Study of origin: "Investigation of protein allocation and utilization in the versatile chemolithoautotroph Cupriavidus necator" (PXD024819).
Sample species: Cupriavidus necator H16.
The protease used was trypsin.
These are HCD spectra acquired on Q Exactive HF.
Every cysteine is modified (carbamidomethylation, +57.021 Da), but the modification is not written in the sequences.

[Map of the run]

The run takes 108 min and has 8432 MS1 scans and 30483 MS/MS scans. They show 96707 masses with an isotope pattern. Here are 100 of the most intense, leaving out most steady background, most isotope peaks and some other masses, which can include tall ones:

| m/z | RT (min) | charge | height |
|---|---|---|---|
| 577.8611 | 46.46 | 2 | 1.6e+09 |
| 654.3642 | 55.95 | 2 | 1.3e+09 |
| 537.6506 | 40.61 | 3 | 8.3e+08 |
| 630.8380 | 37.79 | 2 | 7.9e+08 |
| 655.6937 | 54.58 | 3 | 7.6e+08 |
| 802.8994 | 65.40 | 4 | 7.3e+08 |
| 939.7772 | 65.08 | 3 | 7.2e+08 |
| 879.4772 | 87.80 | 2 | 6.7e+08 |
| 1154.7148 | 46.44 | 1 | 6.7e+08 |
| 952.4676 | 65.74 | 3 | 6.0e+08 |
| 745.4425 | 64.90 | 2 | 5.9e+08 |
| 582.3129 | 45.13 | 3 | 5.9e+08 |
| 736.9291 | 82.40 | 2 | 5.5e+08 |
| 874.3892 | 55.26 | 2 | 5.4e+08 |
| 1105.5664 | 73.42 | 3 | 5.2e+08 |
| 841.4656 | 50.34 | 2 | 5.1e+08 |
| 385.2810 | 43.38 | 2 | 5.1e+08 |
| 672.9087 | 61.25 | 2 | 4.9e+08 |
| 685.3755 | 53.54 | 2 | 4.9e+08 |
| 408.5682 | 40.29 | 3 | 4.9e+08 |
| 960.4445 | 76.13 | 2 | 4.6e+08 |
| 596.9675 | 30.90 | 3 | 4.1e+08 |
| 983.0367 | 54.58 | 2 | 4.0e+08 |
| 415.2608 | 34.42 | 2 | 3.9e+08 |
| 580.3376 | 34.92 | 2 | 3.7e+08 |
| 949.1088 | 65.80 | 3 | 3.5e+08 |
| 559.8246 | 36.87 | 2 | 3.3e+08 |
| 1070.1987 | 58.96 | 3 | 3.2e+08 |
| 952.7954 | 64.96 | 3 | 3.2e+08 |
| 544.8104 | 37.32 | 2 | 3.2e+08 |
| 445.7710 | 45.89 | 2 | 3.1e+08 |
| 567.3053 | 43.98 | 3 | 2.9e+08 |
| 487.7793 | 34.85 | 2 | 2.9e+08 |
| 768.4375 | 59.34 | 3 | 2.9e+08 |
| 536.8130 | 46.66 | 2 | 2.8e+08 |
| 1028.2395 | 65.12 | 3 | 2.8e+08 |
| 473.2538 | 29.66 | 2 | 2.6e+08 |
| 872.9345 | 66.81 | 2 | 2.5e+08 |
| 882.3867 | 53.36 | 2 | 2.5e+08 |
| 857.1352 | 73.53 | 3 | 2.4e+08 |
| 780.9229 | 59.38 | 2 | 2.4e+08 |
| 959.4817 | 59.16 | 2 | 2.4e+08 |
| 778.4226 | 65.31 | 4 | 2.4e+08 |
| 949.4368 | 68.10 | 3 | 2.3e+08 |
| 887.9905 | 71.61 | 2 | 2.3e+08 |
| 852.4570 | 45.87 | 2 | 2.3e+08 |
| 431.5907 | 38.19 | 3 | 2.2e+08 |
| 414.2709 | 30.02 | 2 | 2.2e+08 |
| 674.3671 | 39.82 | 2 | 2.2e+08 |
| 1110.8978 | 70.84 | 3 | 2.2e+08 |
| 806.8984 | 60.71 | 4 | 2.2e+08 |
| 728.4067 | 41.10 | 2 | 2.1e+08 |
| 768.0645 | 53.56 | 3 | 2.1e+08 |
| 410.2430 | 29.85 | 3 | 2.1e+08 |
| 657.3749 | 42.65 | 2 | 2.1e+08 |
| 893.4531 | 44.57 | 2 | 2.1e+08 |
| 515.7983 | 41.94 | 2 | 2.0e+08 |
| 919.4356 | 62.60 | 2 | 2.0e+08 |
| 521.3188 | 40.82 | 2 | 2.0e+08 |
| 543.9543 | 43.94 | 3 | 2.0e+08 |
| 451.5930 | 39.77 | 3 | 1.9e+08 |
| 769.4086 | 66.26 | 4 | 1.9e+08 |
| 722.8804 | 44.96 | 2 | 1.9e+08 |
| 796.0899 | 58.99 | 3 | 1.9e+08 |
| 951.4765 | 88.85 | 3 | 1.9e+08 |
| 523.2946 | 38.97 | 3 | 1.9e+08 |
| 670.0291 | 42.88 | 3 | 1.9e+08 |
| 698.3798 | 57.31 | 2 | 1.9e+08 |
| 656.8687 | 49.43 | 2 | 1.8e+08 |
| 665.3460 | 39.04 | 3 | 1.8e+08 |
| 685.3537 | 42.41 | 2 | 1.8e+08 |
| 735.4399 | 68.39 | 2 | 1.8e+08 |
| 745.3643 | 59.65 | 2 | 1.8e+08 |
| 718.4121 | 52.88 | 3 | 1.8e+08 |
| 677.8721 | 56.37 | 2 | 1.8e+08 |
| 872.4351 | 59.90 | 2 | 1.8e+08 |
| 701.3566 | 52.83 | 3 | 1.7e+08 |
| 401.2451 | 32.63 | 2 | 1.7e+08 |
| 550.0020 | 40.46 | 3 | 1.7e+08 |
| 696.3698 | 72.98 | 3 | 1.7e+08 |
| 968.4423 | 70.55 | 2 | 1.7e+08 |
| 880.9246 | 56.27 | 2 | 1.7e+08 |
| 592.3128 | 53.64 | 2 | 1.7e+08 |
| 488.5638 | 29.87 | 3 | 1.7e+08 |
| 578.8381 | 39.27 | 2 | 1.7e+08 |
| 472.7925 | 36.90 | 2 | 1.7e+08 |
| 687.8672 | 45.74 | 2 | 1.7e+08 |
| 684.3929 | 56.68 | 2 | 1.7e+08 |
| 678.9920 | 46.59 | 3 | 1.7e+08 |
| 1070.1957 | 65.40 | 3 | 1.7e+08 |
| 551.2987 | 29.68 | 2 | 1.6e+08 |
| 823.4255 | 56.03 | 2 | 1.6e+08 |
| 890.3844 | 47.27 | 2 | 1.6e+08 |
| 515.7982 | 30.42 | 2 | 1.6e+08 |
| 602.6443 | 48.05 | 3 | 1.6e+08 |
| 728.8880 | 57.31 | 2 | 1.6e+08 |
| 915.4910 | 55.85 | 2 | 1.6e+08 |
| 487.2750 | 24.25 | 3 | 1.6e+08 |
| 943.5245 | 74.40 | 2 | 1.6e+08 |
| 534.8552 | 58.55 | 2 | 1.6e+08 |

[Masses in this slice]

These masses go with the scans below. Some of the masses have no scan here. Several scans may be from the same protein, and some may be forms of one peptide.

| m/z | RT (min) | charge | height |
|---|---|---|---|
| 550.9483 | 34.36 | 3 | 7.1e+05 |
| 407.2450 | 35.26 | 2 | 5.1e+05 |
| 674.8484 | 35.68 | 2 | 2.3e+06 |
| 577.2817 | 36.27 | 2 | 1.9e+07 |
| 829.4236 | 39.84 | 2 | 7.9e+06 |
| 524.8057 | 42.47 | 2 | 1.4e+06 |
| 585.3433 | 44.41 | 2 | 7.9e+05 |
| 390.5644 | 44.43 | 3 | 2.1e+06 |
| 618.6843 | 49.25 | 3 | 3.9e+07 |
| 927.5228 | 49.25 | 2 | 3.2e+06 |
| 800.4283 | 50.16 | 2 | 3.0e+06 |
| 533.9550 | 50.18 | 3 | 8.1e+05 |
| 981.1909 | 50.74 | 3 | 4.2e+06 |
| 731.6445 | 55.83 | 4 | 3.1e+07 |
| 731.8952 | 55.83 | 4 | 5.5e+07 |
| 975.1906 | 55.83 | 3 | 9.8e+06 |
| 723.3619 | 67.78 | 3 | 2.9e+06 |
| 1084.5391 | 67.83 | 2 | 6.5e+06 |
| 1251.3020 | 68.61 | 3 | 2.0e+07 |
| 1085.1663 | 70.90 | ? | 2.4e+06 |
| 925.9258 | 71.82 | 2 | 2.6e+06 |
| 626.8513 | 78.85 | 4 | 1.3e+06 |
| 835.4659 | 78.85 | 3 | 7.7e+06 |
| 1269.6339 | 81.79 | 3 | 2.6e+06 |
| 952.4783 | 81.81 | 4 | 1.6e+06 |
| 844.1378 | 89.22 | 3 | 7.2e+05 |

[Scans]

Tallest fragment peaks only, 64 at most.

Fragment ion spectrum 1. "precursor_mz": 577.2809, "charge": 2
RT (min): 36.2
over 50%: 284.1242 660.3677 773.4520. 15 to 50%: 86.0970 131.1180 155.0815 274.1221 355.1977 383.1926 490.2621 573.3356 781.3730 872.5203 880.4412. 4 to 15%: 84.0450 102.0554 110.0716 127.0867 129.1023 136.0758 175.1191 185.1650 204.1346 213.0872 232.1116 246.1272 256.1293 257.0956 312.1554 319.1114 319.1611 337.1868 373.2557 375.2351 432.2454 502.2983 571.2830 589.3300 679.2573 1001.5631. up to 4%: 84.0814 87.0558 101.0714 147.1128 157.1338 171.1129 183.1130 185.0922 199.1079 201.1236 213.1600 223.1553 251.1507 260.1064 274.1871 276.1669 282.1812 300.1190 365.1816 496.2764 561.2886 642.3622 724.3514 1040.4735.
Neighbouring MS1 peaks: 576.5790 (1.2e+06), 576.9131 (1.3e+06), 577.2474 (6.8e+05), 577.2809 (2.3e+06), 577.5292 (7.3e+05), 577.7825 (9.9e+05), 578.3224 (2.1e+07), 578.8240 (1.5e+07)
Ions assigned:
immonium L/I 86.0970
b2 274.1221
y7 781.3730
y8 880.4412
y2 204.1346
immonium Y 136.0758
a2 246.1272
immonium E-H2O 84.0450
y1-H2O 129.1023
y3 319.1611
y4 432.2454
immonium E 102.0554
y1 147.1128
y9 1040.4735
immonium K-NH3 84.0814
y5 561.2886
y6 724.3514
Candidate sequences:
  LCVGYELDGK (confidence 0.99)

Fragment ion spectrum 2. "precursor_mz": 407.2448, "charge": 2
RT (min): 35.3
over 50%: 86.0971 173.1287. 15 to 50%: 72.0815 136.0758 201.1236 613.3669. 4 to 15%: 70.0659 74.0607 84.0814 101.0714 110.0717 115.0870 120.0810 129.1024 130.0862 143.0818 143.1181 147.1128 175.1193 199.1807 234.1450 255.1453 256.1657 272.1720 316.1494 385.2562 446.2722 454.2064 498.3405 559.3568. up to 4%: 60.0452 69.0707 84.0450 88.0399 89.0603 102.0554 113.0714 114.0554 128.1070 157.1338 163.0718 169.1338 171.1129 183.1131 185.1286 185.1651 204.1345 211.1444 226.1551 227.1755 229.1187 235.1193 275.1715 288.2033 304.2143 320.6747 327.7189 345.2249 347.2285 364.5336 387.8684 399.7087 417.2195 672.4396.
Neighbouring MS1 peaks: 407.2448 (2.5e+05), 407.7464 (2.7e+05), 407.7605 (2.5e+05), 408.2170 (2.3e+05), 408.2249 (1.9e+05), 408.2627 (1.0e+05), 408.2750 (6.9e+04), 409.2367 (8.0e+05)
Ions assigned:
immonium L/I 86.0971
a2 173.1287
immonium V 72.0815
y5 613.3669
b2 201.1236
y4 498.3405
immonium P 70.0659
int IL-CO 199.1807
y1 175.1193
a1 74.0607
y2-NH3 255.1453
y3 385.2562
y2 272.1720
b3 316.1494
int IL 227.1755
int DI 229.1187
int LP 211.1444
b2-H2O 183.1131
immonium D 88.0399
Candidate sequences:
  TVDILPR (confidence 0.99)

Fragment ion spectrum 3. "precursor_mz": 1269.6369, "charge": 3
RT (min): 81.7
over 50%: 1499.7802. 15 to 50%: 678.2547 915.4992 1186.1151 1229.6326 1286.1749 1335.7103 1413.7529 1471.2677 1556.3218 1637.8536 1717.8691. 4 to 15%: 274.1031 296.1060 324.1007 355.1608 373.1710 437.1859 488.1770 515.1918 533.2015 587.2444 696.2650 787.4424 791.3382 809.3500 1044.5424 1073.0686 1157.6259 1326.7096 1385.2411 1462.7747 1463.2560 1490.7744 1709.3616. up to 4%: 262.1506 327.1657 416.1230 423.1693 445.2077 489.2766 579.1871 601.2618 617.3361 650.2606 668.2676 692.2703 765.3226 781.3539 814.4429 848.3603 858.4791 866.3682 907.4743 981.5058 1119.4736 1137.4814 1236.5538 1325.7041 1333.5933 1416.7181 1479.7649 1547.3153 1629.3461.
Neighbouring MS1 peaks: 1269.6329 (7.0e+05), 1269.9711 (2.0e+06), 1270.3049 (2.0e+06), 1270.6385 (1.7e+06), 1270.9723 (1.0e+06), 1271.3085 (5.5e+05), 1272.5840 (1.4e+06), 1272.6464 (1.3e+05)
Ions assigned:
y28^2 1499.7802
y26^2 1413.7529
y29^2 1556.3218
y27^2 1471.2677
y24^2 1335.7103
y22^2 1229.6326
y23^2 1286.1749
y9 915.4992
b6-H2O 678.2547
y30^2 1637.8536
y21^2 1186.1151
y31^2 1717.8691
b3 274.1031
b7-H2O 791.3382
b4-H2O 355.1608
b6 696.2650
int CY 324.1007
y25^2 1385.2411
b7 809.3500
y10 1044.5424
b5-H2O 515.1918
y7 787.4424
y28-H2O^2 1490.7744
int CYI 437.1859
b5 533.2015
int CY-CO 296.1060
b4 373.1710
y11 1157.6259
b32^2 1709.3616
y19^2 1073.0686
y24-H2O^2 1326.7096
b11 1137.4814
a7 781.3539
b8-H2O 848.3603
int VCY 423.1693
a6 668.2676
y29-H2O^2 1547.3153
y8 858.4791
b8 866.3682
y30-NH3^2 1629.3461
b12 1236.5538
y5 617.3361
y16^2 907.4743
y4 489.2766
b11-H2O 1119.4736
y2 262.1506
Candidate sequences:
  DGTVCYIGN(+0.98)GVVLSPEALFREIEELEGAGLQVQSR (confidence 0.99)

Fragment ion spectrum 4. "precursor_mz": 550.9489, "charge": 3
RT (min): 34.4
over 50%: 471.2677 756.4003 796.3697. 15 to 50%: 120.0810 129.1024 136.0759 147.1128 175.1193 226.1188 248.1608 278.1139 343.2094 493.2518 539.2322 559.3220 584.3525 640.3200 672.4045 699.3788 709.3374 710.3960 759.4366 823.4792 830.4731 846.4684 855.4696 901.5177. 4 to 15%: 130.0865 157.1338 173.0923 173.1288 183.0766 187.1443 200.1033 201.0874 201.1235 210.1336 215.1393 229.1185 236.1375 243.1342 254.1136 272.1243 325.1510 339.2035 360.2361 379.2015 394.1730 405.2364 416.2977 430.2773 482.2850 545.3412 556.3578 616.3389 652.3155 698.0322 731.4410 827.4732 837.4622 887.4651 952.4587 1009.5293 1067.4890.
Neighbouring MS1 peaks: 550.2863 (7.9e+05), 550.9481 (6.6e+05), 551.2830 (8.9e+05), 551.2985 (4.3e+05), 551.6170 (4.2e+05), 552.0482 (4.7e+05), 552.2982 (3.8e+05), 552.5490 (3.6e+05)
Ions assigned:
b7 756.4003
y7 796.3697
b4 471.2677
y1-H2O 129.1024
y6 709.3374
y1 147.1128
b6 699.3788
y2 248.1608
y4 539.2322
b3 343.2094
b5 584.3525
b8 855.4696
y1-NH3 130.0865
y9 952.4587
y3 379.2015
y5 652.3155
b4^2 236.1375
int N(+0.98)GV 272.1243
a5 556.3578
a8 827.4732
int IN(+0.98) 229.1185
b8-H2O 837.4622
y10 1067.4890
int IN(+0.98)-CO 201.1235
Candidate sequences:
  RSVQIN(+0.98)GVSGLCMTK (confidence 0.99)

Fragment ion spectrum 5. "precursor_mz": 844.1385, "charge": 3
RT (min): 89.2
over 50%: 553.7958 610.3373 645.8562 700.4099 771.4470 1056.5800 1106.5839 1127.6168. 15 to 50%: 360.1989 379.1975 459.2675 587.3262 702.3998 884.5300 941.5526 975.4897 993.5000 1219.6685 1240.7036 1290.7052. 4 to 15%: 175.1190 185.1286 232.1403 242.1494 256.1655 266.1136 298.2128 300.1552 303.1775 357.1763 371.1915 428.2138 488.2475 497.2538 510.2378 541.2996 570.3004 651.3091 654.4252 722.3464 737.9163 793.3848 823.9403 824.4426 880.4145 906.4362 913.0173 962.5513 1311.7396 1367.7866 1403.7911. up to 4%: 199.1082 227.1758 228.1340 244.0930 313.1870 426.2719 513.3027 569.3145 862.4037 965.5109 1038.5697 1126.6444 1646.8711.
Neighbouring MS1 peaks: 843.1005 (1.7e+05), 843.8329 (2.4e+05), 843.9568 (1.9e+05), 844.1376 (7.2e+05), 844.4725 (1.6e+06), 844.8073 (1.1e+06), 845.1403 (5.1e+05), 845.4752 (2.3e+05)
Ions assigned:
b11 1106.5839
y8 771.4470
b13^2 645.8562
y11 1056.5800
b12^2 610.3373
y7 700.4099
b11^2 553.7958
y12 1127.6168
y10 941.5526
y6 587.3262
y4 360.1989
b10 993.5000
b13 1290.7052
y5 459.2675
b12 1219.6685
b10-H2O 975.4897
b14^2 702.3998
y9 884.5300
y13 1240.7036
y2 232.1403
b10^2 497.2538
y3 303.1775
y14 1311.7396
int IA 185.1286
b15^2 737.9163
b17^2 M+1 824.4426
b10-H2O^2 488.2475
b8 793.3848
b9 880.4145
b17^2 823.9403
int LADG 357.1763
int ALAD 371.1915
y1 175.1190
int LAD 300.1552
b14 1403.7911
int LQ 242.1494
b7 722.3464
int ALA 256.1655
y6-NH3 570.3004
b6 651.3091
int LIA 298.2128
int ADG 244.0930
b9-H2O 862.4037
a10 965.5109
b2 199.1082
b17 1646.8711
int LALQ 426.2719
int ALQ 313.1870
y11-H2O 1038.5697
int LL 227.1758
int QV 228.1340
Candidate sequences:
  (+26.02)-TADSLHAASLLIALADGLALQVGAGR (confidence 0.45)

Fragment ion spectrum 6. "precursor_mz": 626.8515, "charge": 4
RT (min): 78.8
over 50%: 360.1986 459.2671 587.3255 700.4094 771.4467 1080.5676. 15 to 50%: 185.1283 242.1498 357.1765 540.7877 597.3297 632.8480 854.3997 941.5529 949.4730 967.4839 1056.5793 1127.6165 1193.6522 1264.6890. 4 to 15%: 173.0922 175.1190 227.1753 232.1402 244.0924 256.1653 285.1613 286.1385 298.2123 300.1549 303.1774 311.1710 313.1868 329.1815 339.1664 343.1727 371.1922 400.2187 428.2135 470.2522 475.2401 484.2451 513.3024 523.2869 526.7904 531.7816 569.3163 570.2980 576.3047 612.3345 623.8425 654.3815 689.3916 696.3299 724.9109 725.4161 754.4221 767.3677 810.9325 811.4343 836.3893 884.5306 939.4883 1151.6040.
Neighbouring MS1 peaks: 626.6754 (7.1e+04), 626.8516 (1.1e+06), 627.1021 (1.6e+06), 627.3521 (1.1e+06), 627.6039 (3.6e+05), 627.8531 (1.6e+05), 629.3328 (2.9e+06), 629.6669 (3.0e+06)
Ions assigned:
y4 360.1986
b11 1080.5676
y5 459.2671
y6 587.3255
y8 771.4467
y7 700.4094
b10 967.4839
b10-H2O 949.4730
b13^2 632.8480
b11^2 540.7877
b12^2 597.3297
int IA 185.1283
b13 1264.6890
y11 1056.5793
y10 941.5529
int LADG 357.1765
b9 854.3997
b12 1193.6522
int LQ 242.1498
y12 1127.6165
y6-NH3 570.2980
b8 767.3677
y3 303.1774
y2 232.1402
b9-H2O 836.3893
int ADG 244.0924
int DGL 286.1385
y1 175.1190
b14^2 689.3916
y9 884.5306
b7 696.3299
b10^2 484.2451
y13-NH3^2 612.3345
b10-H2O^2 475.2401
b11-H2O^2 531.7816
b13-H2O^2 623.8425
int LAD 300.1549
int ALAD 371.1922
b17^2 M+1 811.4343
int LIA 298.2123
int ALQ 313.1868
b2 173.0922
b17^2 810.9325
y8-NH3 754.4221
int ALA 256.1653
int LL 227.1753
y4-NH3 343.1727
b15^2 724.9109
a10 939.4883
Candidate sequences:
  TADSLHAASLLIALADGLALQVGAGR (confidence 0.99)

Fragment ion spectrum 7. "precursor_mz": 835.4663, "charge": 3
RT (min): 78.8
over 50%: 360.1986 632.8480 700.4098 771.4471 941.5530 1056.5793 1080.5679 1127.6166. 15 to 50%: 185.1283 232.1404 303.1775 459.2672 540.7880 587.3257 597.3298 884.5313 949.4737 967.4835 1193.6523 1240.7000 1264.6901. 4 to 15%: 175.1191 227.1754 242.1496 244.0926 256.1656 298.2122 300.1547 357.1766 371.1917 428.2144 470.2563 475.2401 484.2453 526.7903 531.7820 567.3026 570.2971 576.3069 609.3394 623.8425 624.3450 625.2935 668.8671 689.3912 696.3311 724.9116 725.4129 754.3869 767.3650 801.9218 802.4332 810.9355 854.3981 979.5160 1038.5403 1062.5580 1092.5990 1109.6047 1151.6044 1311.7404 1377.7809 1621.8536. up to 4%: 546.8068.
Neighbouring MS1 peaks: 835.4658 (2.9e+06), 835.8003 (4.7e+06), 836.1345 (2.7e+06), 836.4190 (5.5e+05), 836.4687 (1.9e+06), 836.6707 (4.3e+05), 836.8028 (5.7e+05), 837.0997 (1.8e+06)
Same neutral mass as scan 6, at another charge and at about the same time. The peaks in common include scan 6's y5, y6, y7, y8, y9, y10, y11 and y12.
Ions assigned:
b11 1080.5679
y8 771.4471
y11 1056.5793
y7 700.4098
y10 941.5530
y12 1127.6166
b13^2 632.8480
y4 360.1986
b13 1264.6901
y6 587.3257
y5 459.2672
b11^2 540.7880
b12^2 597.3298
b10 967.4835
b12 1193.6523
b10-H2O 949.4737
y9 884.5313
y13 1240.7000
y2 232.1404
y3 303.1775
int IA 185.1283
y14 1311.7404
b8 767.3650
b14^2 689.3912
b10^2 484.2453
b9 854.3981
int LADG 357.1766
b17^2 810.9355
b15^2 M+1 725.4129
b11-H2O^2 531.7820
b13-H2O^2 M+1 624.3450
b13-H2O^2 623.8425
b7 696.3311
int LAD 300.1547
int ALAD 371.1917
y12-H2O 1109.6047
y6-NH3 570.2971
y1 175.1191
int LQ 242.1496
b15^2 724.9116
b14 1377.7809
b10-H2O^2 475.2401
int LIA 298.2122
b6 625.2935
b11-H2O 1062.5580
b17-H2O^2 801.9218
int ADG 244.0926
int LL 227.1754
b23-H2O^2 1092.5990
int ALA 256.1656
Candidate sequences:
  TADSLHAASLLIALADGLALQVGAGR (confidence 0.99)

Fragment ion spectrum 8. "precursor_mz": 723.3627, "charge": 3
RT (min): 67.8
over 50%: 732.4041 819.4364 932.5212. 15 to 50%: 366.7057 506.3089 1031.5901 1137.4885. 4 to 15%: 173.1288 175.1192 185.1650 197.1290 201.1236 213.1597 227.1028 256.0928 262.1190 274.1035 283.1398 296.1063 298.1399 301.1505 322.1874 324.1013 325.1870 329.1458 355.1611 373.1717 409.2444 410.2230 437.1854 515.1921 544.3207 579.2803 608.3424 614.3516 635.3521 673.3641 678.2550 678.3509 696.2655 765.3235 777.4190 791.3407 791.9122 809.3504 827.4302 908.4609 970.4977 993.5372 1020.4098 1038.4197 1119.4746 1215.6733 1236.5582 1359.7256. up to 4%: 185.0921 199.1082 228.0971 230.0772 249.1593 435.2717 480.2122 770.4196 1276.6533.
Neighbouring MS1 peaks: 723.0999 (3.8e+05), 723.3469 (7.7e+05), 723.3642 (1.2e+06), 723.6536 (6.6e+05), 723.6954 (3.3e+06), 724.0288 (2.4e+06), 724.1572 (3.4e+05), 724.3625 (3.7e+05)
Compared with scan 3, the neutral mass is about 1638.82 Da lighter. Recurring here: scan 3's b3, b4, b6, b7, b11 and b12. Moved by the same mass, divided by the ion's charge: scan 3's y21^2 to 366.7057 (y6^2 here), y22^2 to 410.2230 (y7^2 here).
Ions assigned:
y6 732.4041
y7 819.4364
y8 932.5212
y6^2 366.7057
y9 1031.5901
y4 506.3089
b11 1137.4885
y5 635.3521
b3-H2O 256.0928
b10 1038.4197
b3 274.1035
b7 809.3504
b4-H2O 355.1611
b6-H2O 678.2550
y1 175.1192
b7-H2O 791.3407
b6 696.2655
int CY 324.1013
int VL-CO 185.1650
y7^2 410.2230
y13 1359.7256
b10-H2O 1020.4098
int VL 213.1597
b11-H2O 1119.4746
int TV 201.1236
int PE 227.1028
int TV-CO 173.1288
int CY-CO 296.1063
int CYI 437.1854
b12 1236.5582
int PEA 298.1399
y2 322.1874
b5-H2O 515.1921
int GN(+0.98)GV 329.1458
b4 373.1717
int PE-CO 199.1082
int GN(+0.98)G 230.0772
y3 435.2717
int SP 185.0921
Candidate sequences:
  DGTVCYIGN(+0.98)GVVLSPEALFR (confidence 0.95)

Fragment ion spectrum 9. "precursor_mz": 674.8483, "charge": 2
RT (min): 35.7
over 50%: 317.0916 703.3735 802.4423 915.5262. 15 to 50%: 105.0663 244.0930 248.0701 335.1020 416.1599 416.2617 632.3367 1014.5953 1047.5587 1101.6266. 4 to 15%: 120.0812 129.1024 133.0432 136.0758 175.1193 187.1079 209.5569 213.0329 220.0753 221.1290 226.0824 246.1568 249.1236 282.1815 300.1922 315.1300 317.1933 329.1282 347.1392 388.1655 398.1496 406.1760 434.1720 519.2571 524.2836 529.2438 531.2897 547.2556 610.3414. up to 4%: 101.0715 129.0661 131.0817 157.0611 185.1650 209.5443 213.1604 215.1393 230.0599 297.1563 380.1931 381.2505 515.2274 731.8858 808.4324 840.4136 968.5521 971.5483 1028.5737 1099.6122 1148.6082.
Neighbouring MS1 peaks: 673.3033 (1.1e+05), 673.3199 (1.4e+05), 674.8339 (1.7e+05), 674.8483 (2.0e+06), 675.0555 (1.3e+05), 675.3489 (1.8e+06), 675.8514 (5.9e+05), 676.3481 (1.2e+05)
Ions assigned:
y8 802.4423
y7 703.3735
y9 915.5262
b3-H2O 317.0916
b4-H2O 416.1599
b2 248.0701
y11 1101.6266
y6 632.3367
b3 335.1020
y10 1014.5953
y4 416.2617
y1 175.1193
b4 434.1720
b5-H2O 529.2438
a2 220.0753
b5 547.2556
y5 531.2897
int SVL-H2O 282.1815
a4 406.1760
int SVL 300.1922
a5 519.2571
int SV 187.1079
int CSV 347.1392
y3 317.1933
y2 246.1568
immonium C(cam) 133.0432
int CSV-H2O 329.1282
int VL-CO 185.1650
b2-H2O 230.0599
int VL 213.1604
Candidate sequences:
  SCSVLVATDVAAR (confidence 0.99)
Apparently also in the isolation window: GADAFVAGSVTPAAGGKYEVR, 3+, precursor 675.01. Ions: b2 129.0661, b3 244.0930, b4 315.1300, y7 808.4324, y10 1047.5587, y11 1148.6082

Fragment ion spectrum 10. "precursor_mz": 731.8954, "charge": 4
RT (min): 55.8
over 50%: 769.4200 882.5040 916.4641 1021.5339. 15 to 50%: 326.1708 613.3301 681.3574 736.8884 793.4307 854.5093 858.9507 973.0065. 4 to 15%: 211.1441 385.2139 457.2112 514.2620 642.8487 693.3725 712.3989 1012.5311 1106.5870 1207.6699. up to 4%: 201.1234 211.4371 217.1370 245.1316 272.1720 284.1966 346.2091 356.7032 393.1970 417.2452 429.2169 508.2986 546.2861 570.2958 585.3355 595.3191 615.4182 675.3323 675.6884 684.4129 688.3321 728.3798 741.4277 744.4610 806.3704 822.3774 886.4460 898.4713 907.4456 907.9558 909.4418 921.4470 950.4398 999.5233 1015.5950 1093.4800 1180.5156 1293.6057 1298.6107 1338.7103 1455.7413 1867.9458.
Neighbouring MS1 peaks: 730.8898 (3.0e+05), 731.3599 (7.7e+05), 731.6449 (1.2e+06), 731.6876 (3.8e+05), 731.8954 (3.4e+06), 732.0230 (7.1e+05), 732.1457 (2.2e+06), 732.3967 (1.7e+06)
Ions assigned:
y18^2 1021.5339
b7 769.4200
b8 882.5040
y16^2 916.4641
y13^2 736.8884
a8 854.5093
y18^3 681.3574
y15^2 858.9507
int PID 326.1708
b5 613.3301
y14^2 793.4307
y17^2 973.0065
y11^2 642.8487
int IP 211.1441
b6 712.3989
y12^2 693.3725
int PIDM 457.2112
b4 514.2620
y20^2 1106.5870
y18-H2O^2 1012.5311
b11 1207.6699
y8^2 508.2986
int MI-CO 217.1370
b6^2 356.7032
y6 744.4610
int PIDMI 570.2958
a7 741.4277
y16-NH3^2 907.9558
b5-H2O 595.3191
b12 1338.7103
y5 615.4182
int MI 245.1316
a5 585.3355
y8 1015.5950
y13-NH3 1455.7413
y13-NH3^2 728.3798
int IS 201.1234
Candidate sequences:
  RVEEVVGIPIDMISTGPDRDETILLR picked at isotope +1 (confidence 0.99)

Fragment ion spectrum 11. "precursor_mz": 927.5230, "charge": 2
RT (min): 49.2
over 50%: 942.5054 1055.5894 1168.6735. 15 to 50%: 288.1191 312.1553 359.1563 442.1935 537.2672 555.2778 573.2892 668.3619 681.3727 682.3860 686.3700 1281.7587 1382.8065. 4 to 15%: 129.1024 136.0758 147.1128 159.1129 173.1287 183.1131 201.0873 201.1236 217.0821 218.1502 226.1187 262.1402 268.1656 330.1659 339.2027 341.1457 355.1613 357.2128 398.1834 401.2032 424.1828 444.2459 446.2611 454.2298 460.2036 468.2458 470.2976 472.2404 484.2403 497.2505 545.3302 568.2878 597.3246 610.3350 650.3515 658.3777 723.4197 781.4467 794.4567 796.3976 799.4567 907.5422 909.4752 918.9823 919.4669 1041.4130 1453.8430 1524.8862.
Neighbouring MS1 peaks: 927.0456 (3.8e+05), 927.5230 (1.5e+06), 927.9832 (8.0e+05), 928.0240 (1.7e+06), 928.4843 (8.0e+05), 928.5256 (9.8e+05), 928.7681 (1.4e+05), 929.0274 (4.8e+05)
Ions assigned:
y8 942.5054
y9 1055.5894
y10 1168.6735
y12 1382.8065
b6-H2O 555.2778
b7-H2O 668.3619
y11 1281.7587
int SEA 288.1191
int SEAA 359.1563
y6 682.3860
int PYHVAI 681.3727
b7 686.3700
b6 573.2892
b3-H2O 312.1553
y13 1453.8430
y4 446.2611
b8-H2O 781.4467
b4 401.2032
int PYHVA 568.2878
y2 262.1402
b2 201.1236
b3 330.1659
y1 147.1128
b8 799.4567
int PYHV 497.2505
y5 545.3302
b5 472.2404
b5-H2O 454.2298
y1-H2O 129.1024
b2-H2O 183.1131
int SE 217.0821
a2 173.1287
y3-H2O 357.2128
y14 1524.8862
a5 444.2459
int PYH 398.1834
immonium Y 136.0758
int EA 201.0873
a7 658.3777
Candidate sequences:
  ISEAATLILPYHVAIDK (confidence 0.99)

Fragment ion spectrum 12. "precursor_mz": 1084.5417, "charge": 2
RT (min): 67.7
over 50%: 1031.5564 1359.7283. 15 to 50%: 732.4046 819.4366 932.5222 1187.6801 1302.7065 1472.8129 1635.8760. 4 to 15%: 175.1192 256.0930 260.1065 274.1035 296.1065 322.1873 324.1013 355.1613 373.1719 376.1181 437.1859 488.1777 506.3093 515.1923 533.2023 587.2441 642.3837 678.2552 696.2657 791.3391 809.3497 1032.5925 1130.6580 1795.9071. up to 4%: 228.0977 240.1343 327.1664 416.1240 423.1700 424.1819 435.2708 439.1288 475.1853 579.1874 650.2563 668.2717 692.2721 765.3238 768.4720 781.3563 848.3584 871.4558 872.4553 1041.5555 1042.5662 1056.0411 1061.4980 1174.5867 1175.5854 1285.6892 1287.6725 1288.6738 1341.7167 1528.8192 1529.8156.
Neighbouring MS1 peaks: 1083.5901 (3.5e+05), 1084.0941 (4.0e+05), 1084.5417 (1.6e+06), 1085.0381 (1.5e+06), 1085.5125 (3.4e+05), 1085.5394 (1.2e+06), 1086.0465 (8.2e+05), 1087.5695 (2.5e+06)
The same neutral mass as scan 8, in a different charge state and at about the same time. Shared peaks include scan 8's y1, y2, y3, y4, y6, y7, y8 and y13.
Ions assigned:
y13 1359.7283
y7 819.4366
y14 1472.8129
y11 1187.6801
y6 732.4046
y12 1302.7065
y8 932.5222
y15 1635.8760
b6-H2O 678.2552
b3-H2O 256.0930
b3 274.1035
b4-H2O 355.1613
int CY 324.1013
y16 1795.9071
b6 696.2657
y10 1130.6580
y1 175.1192
b7-H2O 791.3391
int CYI 437.1859
int CY-CO 296.1065
b5-H2O 515.1923
y4 506.3093
b5 533.2023
y2 322.1873
int VC 260.1065
b7 809.3497
b4 373.1719
y13-H2O 1341.7167
int VCY 423.1700
a6 668.2717
y3 435.2708
a7 781.3563
b8-H2O 848.3584
y12-NH3 1285.6892
Candidate sequences:
  DGTVCYIGN(+0.98)GVVLSPEALFR (confidence 0.99)

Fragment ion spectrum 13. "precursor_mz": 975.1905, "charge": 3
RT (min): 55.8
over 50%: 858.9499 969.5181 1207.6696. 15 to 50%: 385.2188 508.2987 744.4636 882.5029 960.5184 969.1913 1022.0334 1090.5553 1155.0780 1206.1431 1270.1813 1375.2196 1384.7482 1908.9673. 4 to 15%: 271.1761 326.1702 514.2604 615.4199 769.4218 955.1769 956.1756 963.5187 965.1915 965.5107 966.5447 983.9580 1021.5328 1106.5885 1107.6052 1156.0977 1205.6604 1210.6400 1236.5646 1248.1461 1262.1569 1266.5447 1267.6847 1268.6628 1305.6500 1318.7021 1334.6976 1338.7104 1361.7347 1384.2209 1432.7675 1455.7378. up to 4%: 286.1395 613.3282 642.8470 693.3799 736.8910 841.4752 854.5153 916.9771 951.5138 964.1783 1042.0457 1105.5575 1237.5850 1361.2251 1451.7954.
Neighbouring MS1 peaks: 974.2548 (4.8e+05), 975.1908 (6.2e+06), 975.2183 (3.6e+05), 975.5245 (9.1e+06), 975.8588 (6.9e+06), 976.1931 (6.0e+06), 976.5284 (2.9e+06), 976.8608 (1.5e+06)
Ions assigned:
precursor-NH3^3 969.5181
y15^2 858.9499
b11 1207.6696
y8^2 508.2987
b25^2 1375.2196
precursor-H2O^3 969.1913
b8 882.5029
b20^2 1090.5553
y6 744.4636
b21^2 1155.0780
b18 1908.9673
y18^2 M+1 1022.0334
y23^2 1270.1813
b3 385.2188
y5 615.4199
y22^2 1205.6604
b24^2 1318.7021
b4 514.2604
y25^2 1384.2209
b23^2 1262.1569
int PID 326.1702
b7 769.4218
y20^2 1106.5885
y18^2 1021.5328
y13-NH3 1455.7378
y2-NH3 271.1761
y24^2 1334.6976
b12 1338.7104
y10-NH3 1210.6400
y11-NH3 1267.6847
b5 613.3282
y13^2 736.8910
b13 1451.7954
a8 854.5153
y11^2 642.8470
y7-H2O 841.4752
y12^2 693.3799
Candidate sequences:
  RVEEVVGIPIDMISTGPDRDETILLR (confidence 0.99)

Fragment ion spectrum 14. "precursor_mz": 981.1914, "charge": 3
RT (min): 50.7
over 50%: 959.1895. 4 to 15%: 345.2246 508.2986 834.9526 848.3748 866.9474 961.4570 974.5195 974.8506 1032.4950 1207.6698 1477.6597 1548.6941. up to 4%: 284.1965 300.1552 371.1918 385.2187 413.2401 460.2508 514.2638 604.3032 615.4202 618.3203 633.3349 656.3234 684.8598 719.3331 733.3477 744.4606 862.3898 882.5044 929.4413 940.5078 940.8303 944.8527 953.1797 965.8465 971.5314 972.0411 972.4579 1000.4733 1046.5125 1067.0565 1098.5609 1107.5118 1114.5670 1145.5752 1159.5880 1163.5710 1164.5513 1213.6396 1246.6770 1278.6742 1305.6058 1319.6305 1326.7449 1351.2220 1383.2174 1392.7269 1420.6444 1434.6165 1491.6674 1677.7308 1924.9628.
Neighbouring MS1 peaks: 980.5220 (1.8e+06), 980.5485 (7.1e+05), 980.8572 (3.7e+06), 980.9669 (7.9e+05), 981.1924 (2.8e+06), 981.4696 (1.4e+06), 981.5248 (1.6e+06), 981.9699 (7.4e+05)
Ions assigned:
precursor-CH4SO^3 959.1895
precursor-NH3^3 974.8506
b11 1207.6698
y15^2 866.9474
y8^2 508.2986
precursor-H2O^3 974.5195
y15-CH4SO^2 834.9526
b8 882.5044
y6 744.4606
y5 615.4202
b20^2 1098.5609
b4 514.2638
b25^2 1383.2174
y22^2 1213.6396
b3 385.2187
b18 1924.9628
y12-NH3^2 684.8598
y20^2 1114.5670
Candidate sequences:
  RVEEVVGIPIDM(+15.99)ISTGPDRDETILLR picked at isotope +2 (confidence 0.90)

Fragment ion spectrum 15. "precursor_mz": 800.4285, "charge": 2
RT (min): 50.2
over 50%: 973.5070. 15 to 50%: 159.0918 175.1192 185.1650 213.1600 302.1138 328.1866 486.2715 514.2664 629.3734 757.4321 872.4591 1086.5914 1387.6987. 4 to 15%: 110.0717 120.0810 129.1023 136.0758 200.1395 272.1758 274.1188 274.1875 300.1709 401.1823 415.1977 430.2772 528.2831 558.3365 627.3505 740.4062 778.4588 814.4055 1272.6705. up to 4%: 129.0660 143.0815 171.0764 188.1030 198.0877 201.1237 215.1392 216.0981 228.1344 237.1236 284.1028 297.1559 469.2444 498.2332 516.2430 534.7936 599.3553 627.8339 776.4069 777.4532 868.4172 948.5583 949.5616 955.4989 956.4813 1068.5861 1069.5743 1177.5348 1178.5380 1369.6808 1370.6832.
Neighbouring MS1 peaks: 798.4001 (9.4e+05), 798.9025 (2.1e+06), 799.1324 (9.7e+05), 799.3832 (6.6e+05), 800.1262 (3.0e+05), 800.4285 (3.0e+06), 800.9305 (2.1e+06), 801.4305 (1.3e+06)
Ions assigned:
y9 973.5070
y10 1086.5914
a2 185.1650
b3 328.1866
y8 872.4591
y12 1387.6987
y7 757.4321
int DW 302.1138
immonium W 159.0918
b2 213.1600
a4 486.2715
b4 514.2664
y6 629.3734
y1 175.1192
y4 430.2772
y11 1272.6705
int DW-CO 274.1188
int DWL 415.1977
y5 558.3365
int VDW 401.1823
y2 274.1875
int WL 300.1709
int WL-CO 272.1758
b5 627.3505
y7-NH3 740.4062
a5 599.3553
y9-NH3 956.4813
y11-H2O^2 627.8339
y12-NH3 1370.6832
int DWLT 516.2430
y10-NH3 1069.5743
y10-H2O 1068.5861
int LT 215.1392
y9-H2O 955.4989
y10-H2O^2 534.7936
y12-H2O 1369.6808
Candidate sequences:
  IVDWLTDQAQGVVR (confidence 0.99)

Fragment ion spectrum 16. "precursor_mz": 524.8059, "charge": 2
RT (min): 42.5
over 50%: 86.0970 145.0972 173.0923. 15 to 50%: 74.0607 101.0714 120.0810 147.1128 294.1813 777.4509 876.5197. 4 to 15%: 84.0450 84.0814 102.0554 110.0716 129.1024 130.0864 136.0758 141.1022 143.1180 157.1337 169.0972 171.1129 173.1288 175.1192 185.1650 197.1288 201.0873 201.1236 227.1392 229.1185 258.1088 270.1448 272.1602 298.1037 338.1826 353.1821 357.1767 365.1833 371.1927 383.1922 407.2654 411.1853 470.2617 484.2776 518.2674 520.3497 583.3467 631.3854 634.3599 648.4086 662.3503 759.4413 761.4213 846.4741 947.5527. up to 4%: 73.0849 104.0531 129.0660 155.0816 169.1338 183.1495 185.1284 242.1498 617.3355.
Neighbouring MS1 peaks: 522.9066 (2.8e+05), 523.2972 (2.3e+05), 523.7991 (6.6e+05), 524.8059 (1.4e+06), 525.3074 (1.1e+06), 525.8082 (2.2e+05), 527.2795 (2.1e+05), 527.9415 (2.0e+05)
Ions assigned:
a2 145.0972
immonium L/I 86.0970
b2 173.0923
y6 777.4509
y7 876.5197
immonium F 120.0810
a1 74.0607
y2 294.1813
y1 147.1128
immonium Q 101.0714
y5 648.4086
y3 407.2654
int VEQ 357.1767
int VE-CO 201.1236
y1-H2O 129.1024
int AV-CO 143.1180
int VEQI 470.2617
immonium E-H2O 84.0450
b4-H2O 383.1922
int VE 229.1185
int EQI 371.1927
immonium E 102.0554
immonium K-NH3 84.0814
y1-NH3 130.0864
b3 272.1602
int EQI-H2O 353.1821
y4 520.3497
int AV 171.1129
y6-H2O 759.4413
int EQ 258.1088
y8 947.5527
int EQII 484.2776
y5-NH3 631.3854
b2-H2O 155.0816
int QI 242.1498
Candidate sequences:
  TAVEQIIFK (confidence 0.99)

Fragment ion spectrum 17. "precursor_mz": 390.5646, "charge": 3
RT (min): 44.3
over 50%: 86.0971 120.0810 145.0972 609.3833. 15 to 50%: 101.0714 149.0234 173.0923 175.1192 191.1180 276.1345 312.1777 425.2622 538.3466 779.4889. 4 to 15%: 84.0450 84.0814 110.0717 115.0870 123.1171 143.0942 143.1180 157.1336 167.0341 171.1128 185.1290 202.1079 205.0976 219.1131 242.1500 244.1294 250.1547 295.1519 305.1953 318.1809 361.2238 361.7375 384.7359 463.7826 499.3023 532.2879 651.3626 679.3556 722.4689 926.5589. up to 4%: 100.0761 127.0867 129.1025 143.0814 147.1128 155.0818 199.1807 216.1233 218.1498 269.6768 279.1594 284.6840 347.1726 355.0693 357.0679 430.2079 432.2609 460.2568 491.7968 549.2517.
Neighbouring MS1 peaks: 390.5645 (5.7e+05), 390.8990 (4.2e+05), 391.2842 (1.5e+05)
Ions assigned:
a2 145.0972
immonium F 120.0810
immonium L/I 86.0971
y5 609.3833
b2 173.0923
y7 779.4889
int AF-CO 191.1180
y3 425.2622
y4 538.3466
int AFG 276.1345
y1 175.1192
y2 312.1777
int AF 219.1131
int GL-CO 143.1180
y8^2 463.7826
y6 722.4689
b3 244.1294
int GL 171.1128
y5^2 305.1953
int GLA 242.1500
int AA-CO 115.0870
int FG 205.0976
int FGL 318.1809
y9^2 499.3023
int LA-CO 157.1336
immonium H 110.0717
y2-NH3 295.1519
y6^2 361.7375
y8 926.5589
int LA 185.1290
b5-H2O 430.2079
int AA 143.0814
y4^2 269.6768
b2-H2O 155.0818
int AAFG 347.1726
Candidate sequences:
  TAAFGLALLHR (confidence 0.99)

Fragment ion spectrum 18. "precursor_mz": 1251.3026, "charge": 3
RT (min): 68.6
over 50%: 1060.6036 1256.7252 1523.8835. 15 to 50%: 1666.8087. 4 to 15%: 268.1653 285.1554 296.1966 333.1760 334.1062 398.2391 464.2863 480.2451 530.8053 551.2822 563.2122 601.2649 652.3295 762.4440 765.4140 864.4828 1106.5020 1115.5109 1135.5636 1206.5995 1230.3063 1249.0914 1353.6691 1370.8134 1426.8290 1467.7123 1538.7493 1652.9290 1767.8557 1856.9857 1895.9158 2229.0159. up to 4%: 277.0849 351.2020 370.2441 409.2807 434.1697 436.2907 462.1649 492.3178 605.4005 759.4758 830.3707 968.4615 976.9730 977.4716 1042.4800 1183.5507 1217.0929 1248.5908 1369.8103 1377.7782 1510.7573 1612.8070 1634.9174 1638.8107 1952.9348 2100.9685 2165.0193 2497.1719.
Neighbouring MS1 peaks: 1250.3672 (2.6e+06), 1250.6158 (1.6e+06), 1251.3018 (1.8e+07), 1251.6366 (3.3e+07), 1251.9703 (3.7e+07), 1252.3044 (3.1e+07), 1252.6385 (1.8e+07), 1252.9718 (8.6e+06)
Ions assigned: -
Candidate sequences: not identified

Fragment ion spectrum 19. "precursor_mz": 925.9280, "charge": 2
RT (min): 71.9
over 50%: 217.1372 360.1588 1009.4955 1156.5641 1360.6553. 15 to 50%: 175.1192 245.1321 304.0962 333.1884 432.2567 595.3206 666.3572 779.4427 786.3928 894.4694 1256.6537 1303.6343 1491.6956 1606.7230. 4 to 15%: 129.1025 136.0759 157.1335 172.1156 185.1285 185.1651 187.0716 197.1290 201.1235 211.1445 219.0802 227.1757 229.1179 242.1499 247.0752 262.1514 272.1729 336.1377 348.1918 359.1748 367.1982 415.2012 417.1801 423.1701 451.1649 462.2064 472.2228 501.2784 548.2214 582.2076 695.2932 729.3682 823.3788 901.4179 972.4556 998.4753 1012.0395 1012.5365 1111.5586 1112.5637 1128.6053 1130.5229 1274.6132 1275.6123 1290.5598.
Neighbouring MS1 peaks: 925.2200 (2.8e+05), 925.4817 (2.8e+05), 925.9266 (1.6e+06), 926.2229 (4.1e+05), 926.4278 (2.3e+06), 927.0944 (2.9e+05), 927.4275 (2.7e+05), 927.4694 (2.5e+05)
Ions assigned:
y10 1156.5641
b3 360.1588
y12 1360.6553
a2 217.1372
y9 1009.4955
y11 1303.6343
y6 666.3572
y8 894.4694
y3 333.1884
y14 1606.7230
y7 779.4427
y1 175.1192
y4 432.2567
y13 1491.6956
y5 595.3206
b2 245.1321
int DMG 304.0962
immonium Y 136.0759
y2 262.1514
int DMGF 451.1649
int MGF 336.1377
int DM 247.0752
int LD 229.1179
int DM-CO 219.0802
int LD-CO 201.1235
b5 548.2214
int IAY 348.1918
int IA-CO 157.1335
b6 695.2932
int IA 185.1285
int LDMG 417.1801
Candidate sequences:
  MLDMGFFDDIAYVASR (confidence 0.99)

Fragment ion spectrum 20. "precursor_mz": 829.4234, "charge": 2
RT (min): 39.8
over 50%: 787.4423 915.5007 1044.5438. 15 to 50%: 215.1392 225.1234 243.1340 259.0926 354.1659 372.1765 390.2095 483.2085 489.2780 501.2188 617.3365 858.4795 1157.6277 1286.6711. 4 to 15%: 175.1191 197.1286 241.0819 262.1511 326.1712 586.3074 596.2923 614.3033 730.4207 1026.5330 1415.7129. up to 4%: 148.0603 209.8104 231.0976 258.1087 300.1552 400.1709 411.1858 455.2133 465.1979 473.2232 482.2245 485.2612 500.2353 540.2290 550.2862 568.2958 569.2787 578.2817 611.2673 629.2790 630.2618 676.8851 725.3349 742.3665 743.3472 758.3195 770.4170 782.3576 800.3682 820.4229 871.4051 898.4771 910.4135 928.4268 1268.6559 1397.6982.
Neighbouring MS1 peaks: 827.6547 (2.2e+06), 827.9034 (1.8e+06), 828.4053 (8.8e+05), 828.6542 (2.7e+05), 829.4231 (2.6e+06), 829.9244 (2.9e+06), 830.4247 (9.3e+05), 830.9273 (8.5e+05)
Compared with scan 3, this peptide measures about 2149.06 Da lighter. Recurring here: scan 3's y2, y4, y5, y7, y8, y9, y10 and y11.
Ions assigned:
y9 915.5007
y10 1044.5438
y7 787.4423
int EE 259.0926
a2 215.1392
b3 372.1765
b3-H2O 354.1659
y11 1157.6277
b2 243.1340
b4 501.2188
b4-H2O 483.2085
y5 617.3365
y8 858.4795
y3 390.2095
y4 489.2780
b2-H2O 225.1234
y12 1286.6711
y2 262.1511
int EE-H2O 241.0819
y6 730.4207
y13 1415.7129
b5 614.3033
y1 175.1191
y10-H2O 1026.5330
b5-H2O 596.2923
a5 586.3074
b6 743.3472
int IEEL 485.2612
y9-NH3 898.4771
a4 473.2232
int LEG 300.1552
b7 800.3682
b9 928.4268
b8 871.4051
precursor-H2O^2 820.4229
b6-H2O 725.3349
b7-H2O 782.3576
int EE-CO 231.0976
y13-H2O 1397.6982
int EGA 258.1087
b9-H2O 910.4135
y7-NH3 770.4170
Candidate sequences:
  EIEELEGAGLQVQSR (confidence 0.99)

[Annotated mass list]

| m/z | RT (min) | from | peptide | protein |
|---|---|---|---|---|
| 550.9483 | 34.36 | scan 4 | RSVQIN(+0.98)GVSGLCMTK | purA |
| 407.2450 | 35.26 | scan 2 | TVDILPR | purA |
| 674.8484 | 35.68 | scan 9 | SCSVLVATDVAAR | dbpA |
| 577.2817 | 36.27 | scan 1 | LCVGYELDGK | purA |
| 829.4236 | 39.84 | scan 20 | EIEELEGAGLQVQSR | purA |
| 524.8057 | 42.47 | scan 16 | TAVEQIIFK | TetR/AcrR family transcriptional regulator (A0AAE5ZBS0) |
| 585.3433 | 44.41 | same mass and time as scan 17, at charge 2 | TAAFGLALLHR | dbpA |
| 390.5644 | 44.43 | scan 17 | TAAFGLALLHR | dbpA |
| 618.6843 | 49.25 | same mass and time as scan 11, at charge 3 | ISEAATLILPYHVAIDK | purA |
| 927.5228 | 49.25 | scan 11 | ISEAATLILPYHVAIDK | purA |
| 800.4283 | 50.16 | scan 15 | IVDWLTDQAQGVVR | purA |
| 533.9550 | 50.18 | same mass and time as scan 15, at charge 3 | IVDWLTDQAQGVVR | purA |
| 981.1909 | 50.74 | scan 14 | RVEEVVGIPIDM(+15.99)ISTGPDRDETILLR picked at isotope +2 | purA |
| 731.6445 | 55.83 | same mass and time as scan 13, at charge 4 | RVEEVVGIPIDMISTGPDRDETILLR | purA |
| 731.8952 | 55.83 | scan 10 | RVEEVVGIPIDMISTGPDRDETILLR picked at isotope +1 | purA |
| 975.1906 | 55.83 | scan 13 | RVEEVVGIPIDMISTGPDRDETILLR | purA |
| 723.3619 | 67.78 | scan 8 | DGTVCYIGN(+0.98)GVVLSPEALFR | purA |
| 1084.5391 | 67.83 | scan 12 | DGTVCYIGN(+0.98)GVVLSPEALFR | purA |
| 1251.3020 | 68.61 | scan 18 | unlabelled | - |
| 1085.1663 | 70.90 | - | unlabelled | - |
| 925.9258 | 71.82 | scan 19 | MLDMGFFDDIAYVASR | dbpA |
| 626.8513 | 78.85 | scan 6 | TADSLHAASLLIALADGLALQVGAGR | TetR/AcrR family transcriptional regulator (A0AAE5ZBS0) |
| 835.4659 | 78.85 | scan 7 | TADSLHAASLLIALADGLALQVGAGR | TetR/AcrR family transcriptional regulator (A0AAE5ZBS0) |
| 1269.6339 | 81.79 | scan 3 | DGTVCYIGN(+0.98)GVVLSPEALFREIEELEGAGLQVQSR | purA |
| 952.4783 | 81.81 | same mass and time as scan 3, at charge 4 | DGTVCYIGN(+0.98)GVVLSPEALFREIEELEGAGLQVQSR | purA |
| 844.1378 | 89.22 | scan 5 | (+26.02)-TADSLHAASLLIALADGLALQVGAGR (only a guess) | TetR/AcrR family transcriptional regulator (A0AAE5ZBS0), if the peptide is right |

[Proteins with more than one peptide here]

- Scans 1, 2, 3, 4, 8, 10, 11, 12, 13, 14, 15 and 20: 9 peptides of Adenylosuccinate synthetase (purA, A0AAE5ZFE8). These scans cover residues 27-40, 70-104, 107-123, 333-347, 359-375 and 416-441 of its 446 residues.
- Scans 6, 7 and 16: 2 peptides of TetR/AcrR family transcriptional regulator (E6A55_04270, A0AAE5ZBS0). These scans cover residues 172-197 and 211-219 of its 227 residues. Scan 5 may belong here too.
- Scans 9, 17 and 19: 3 peptides of ATP-dependent RNA helicase (dbpA, Q0KFL0). These scans cover residues 63-73, 167-182 and 300-312 of its 469 residues.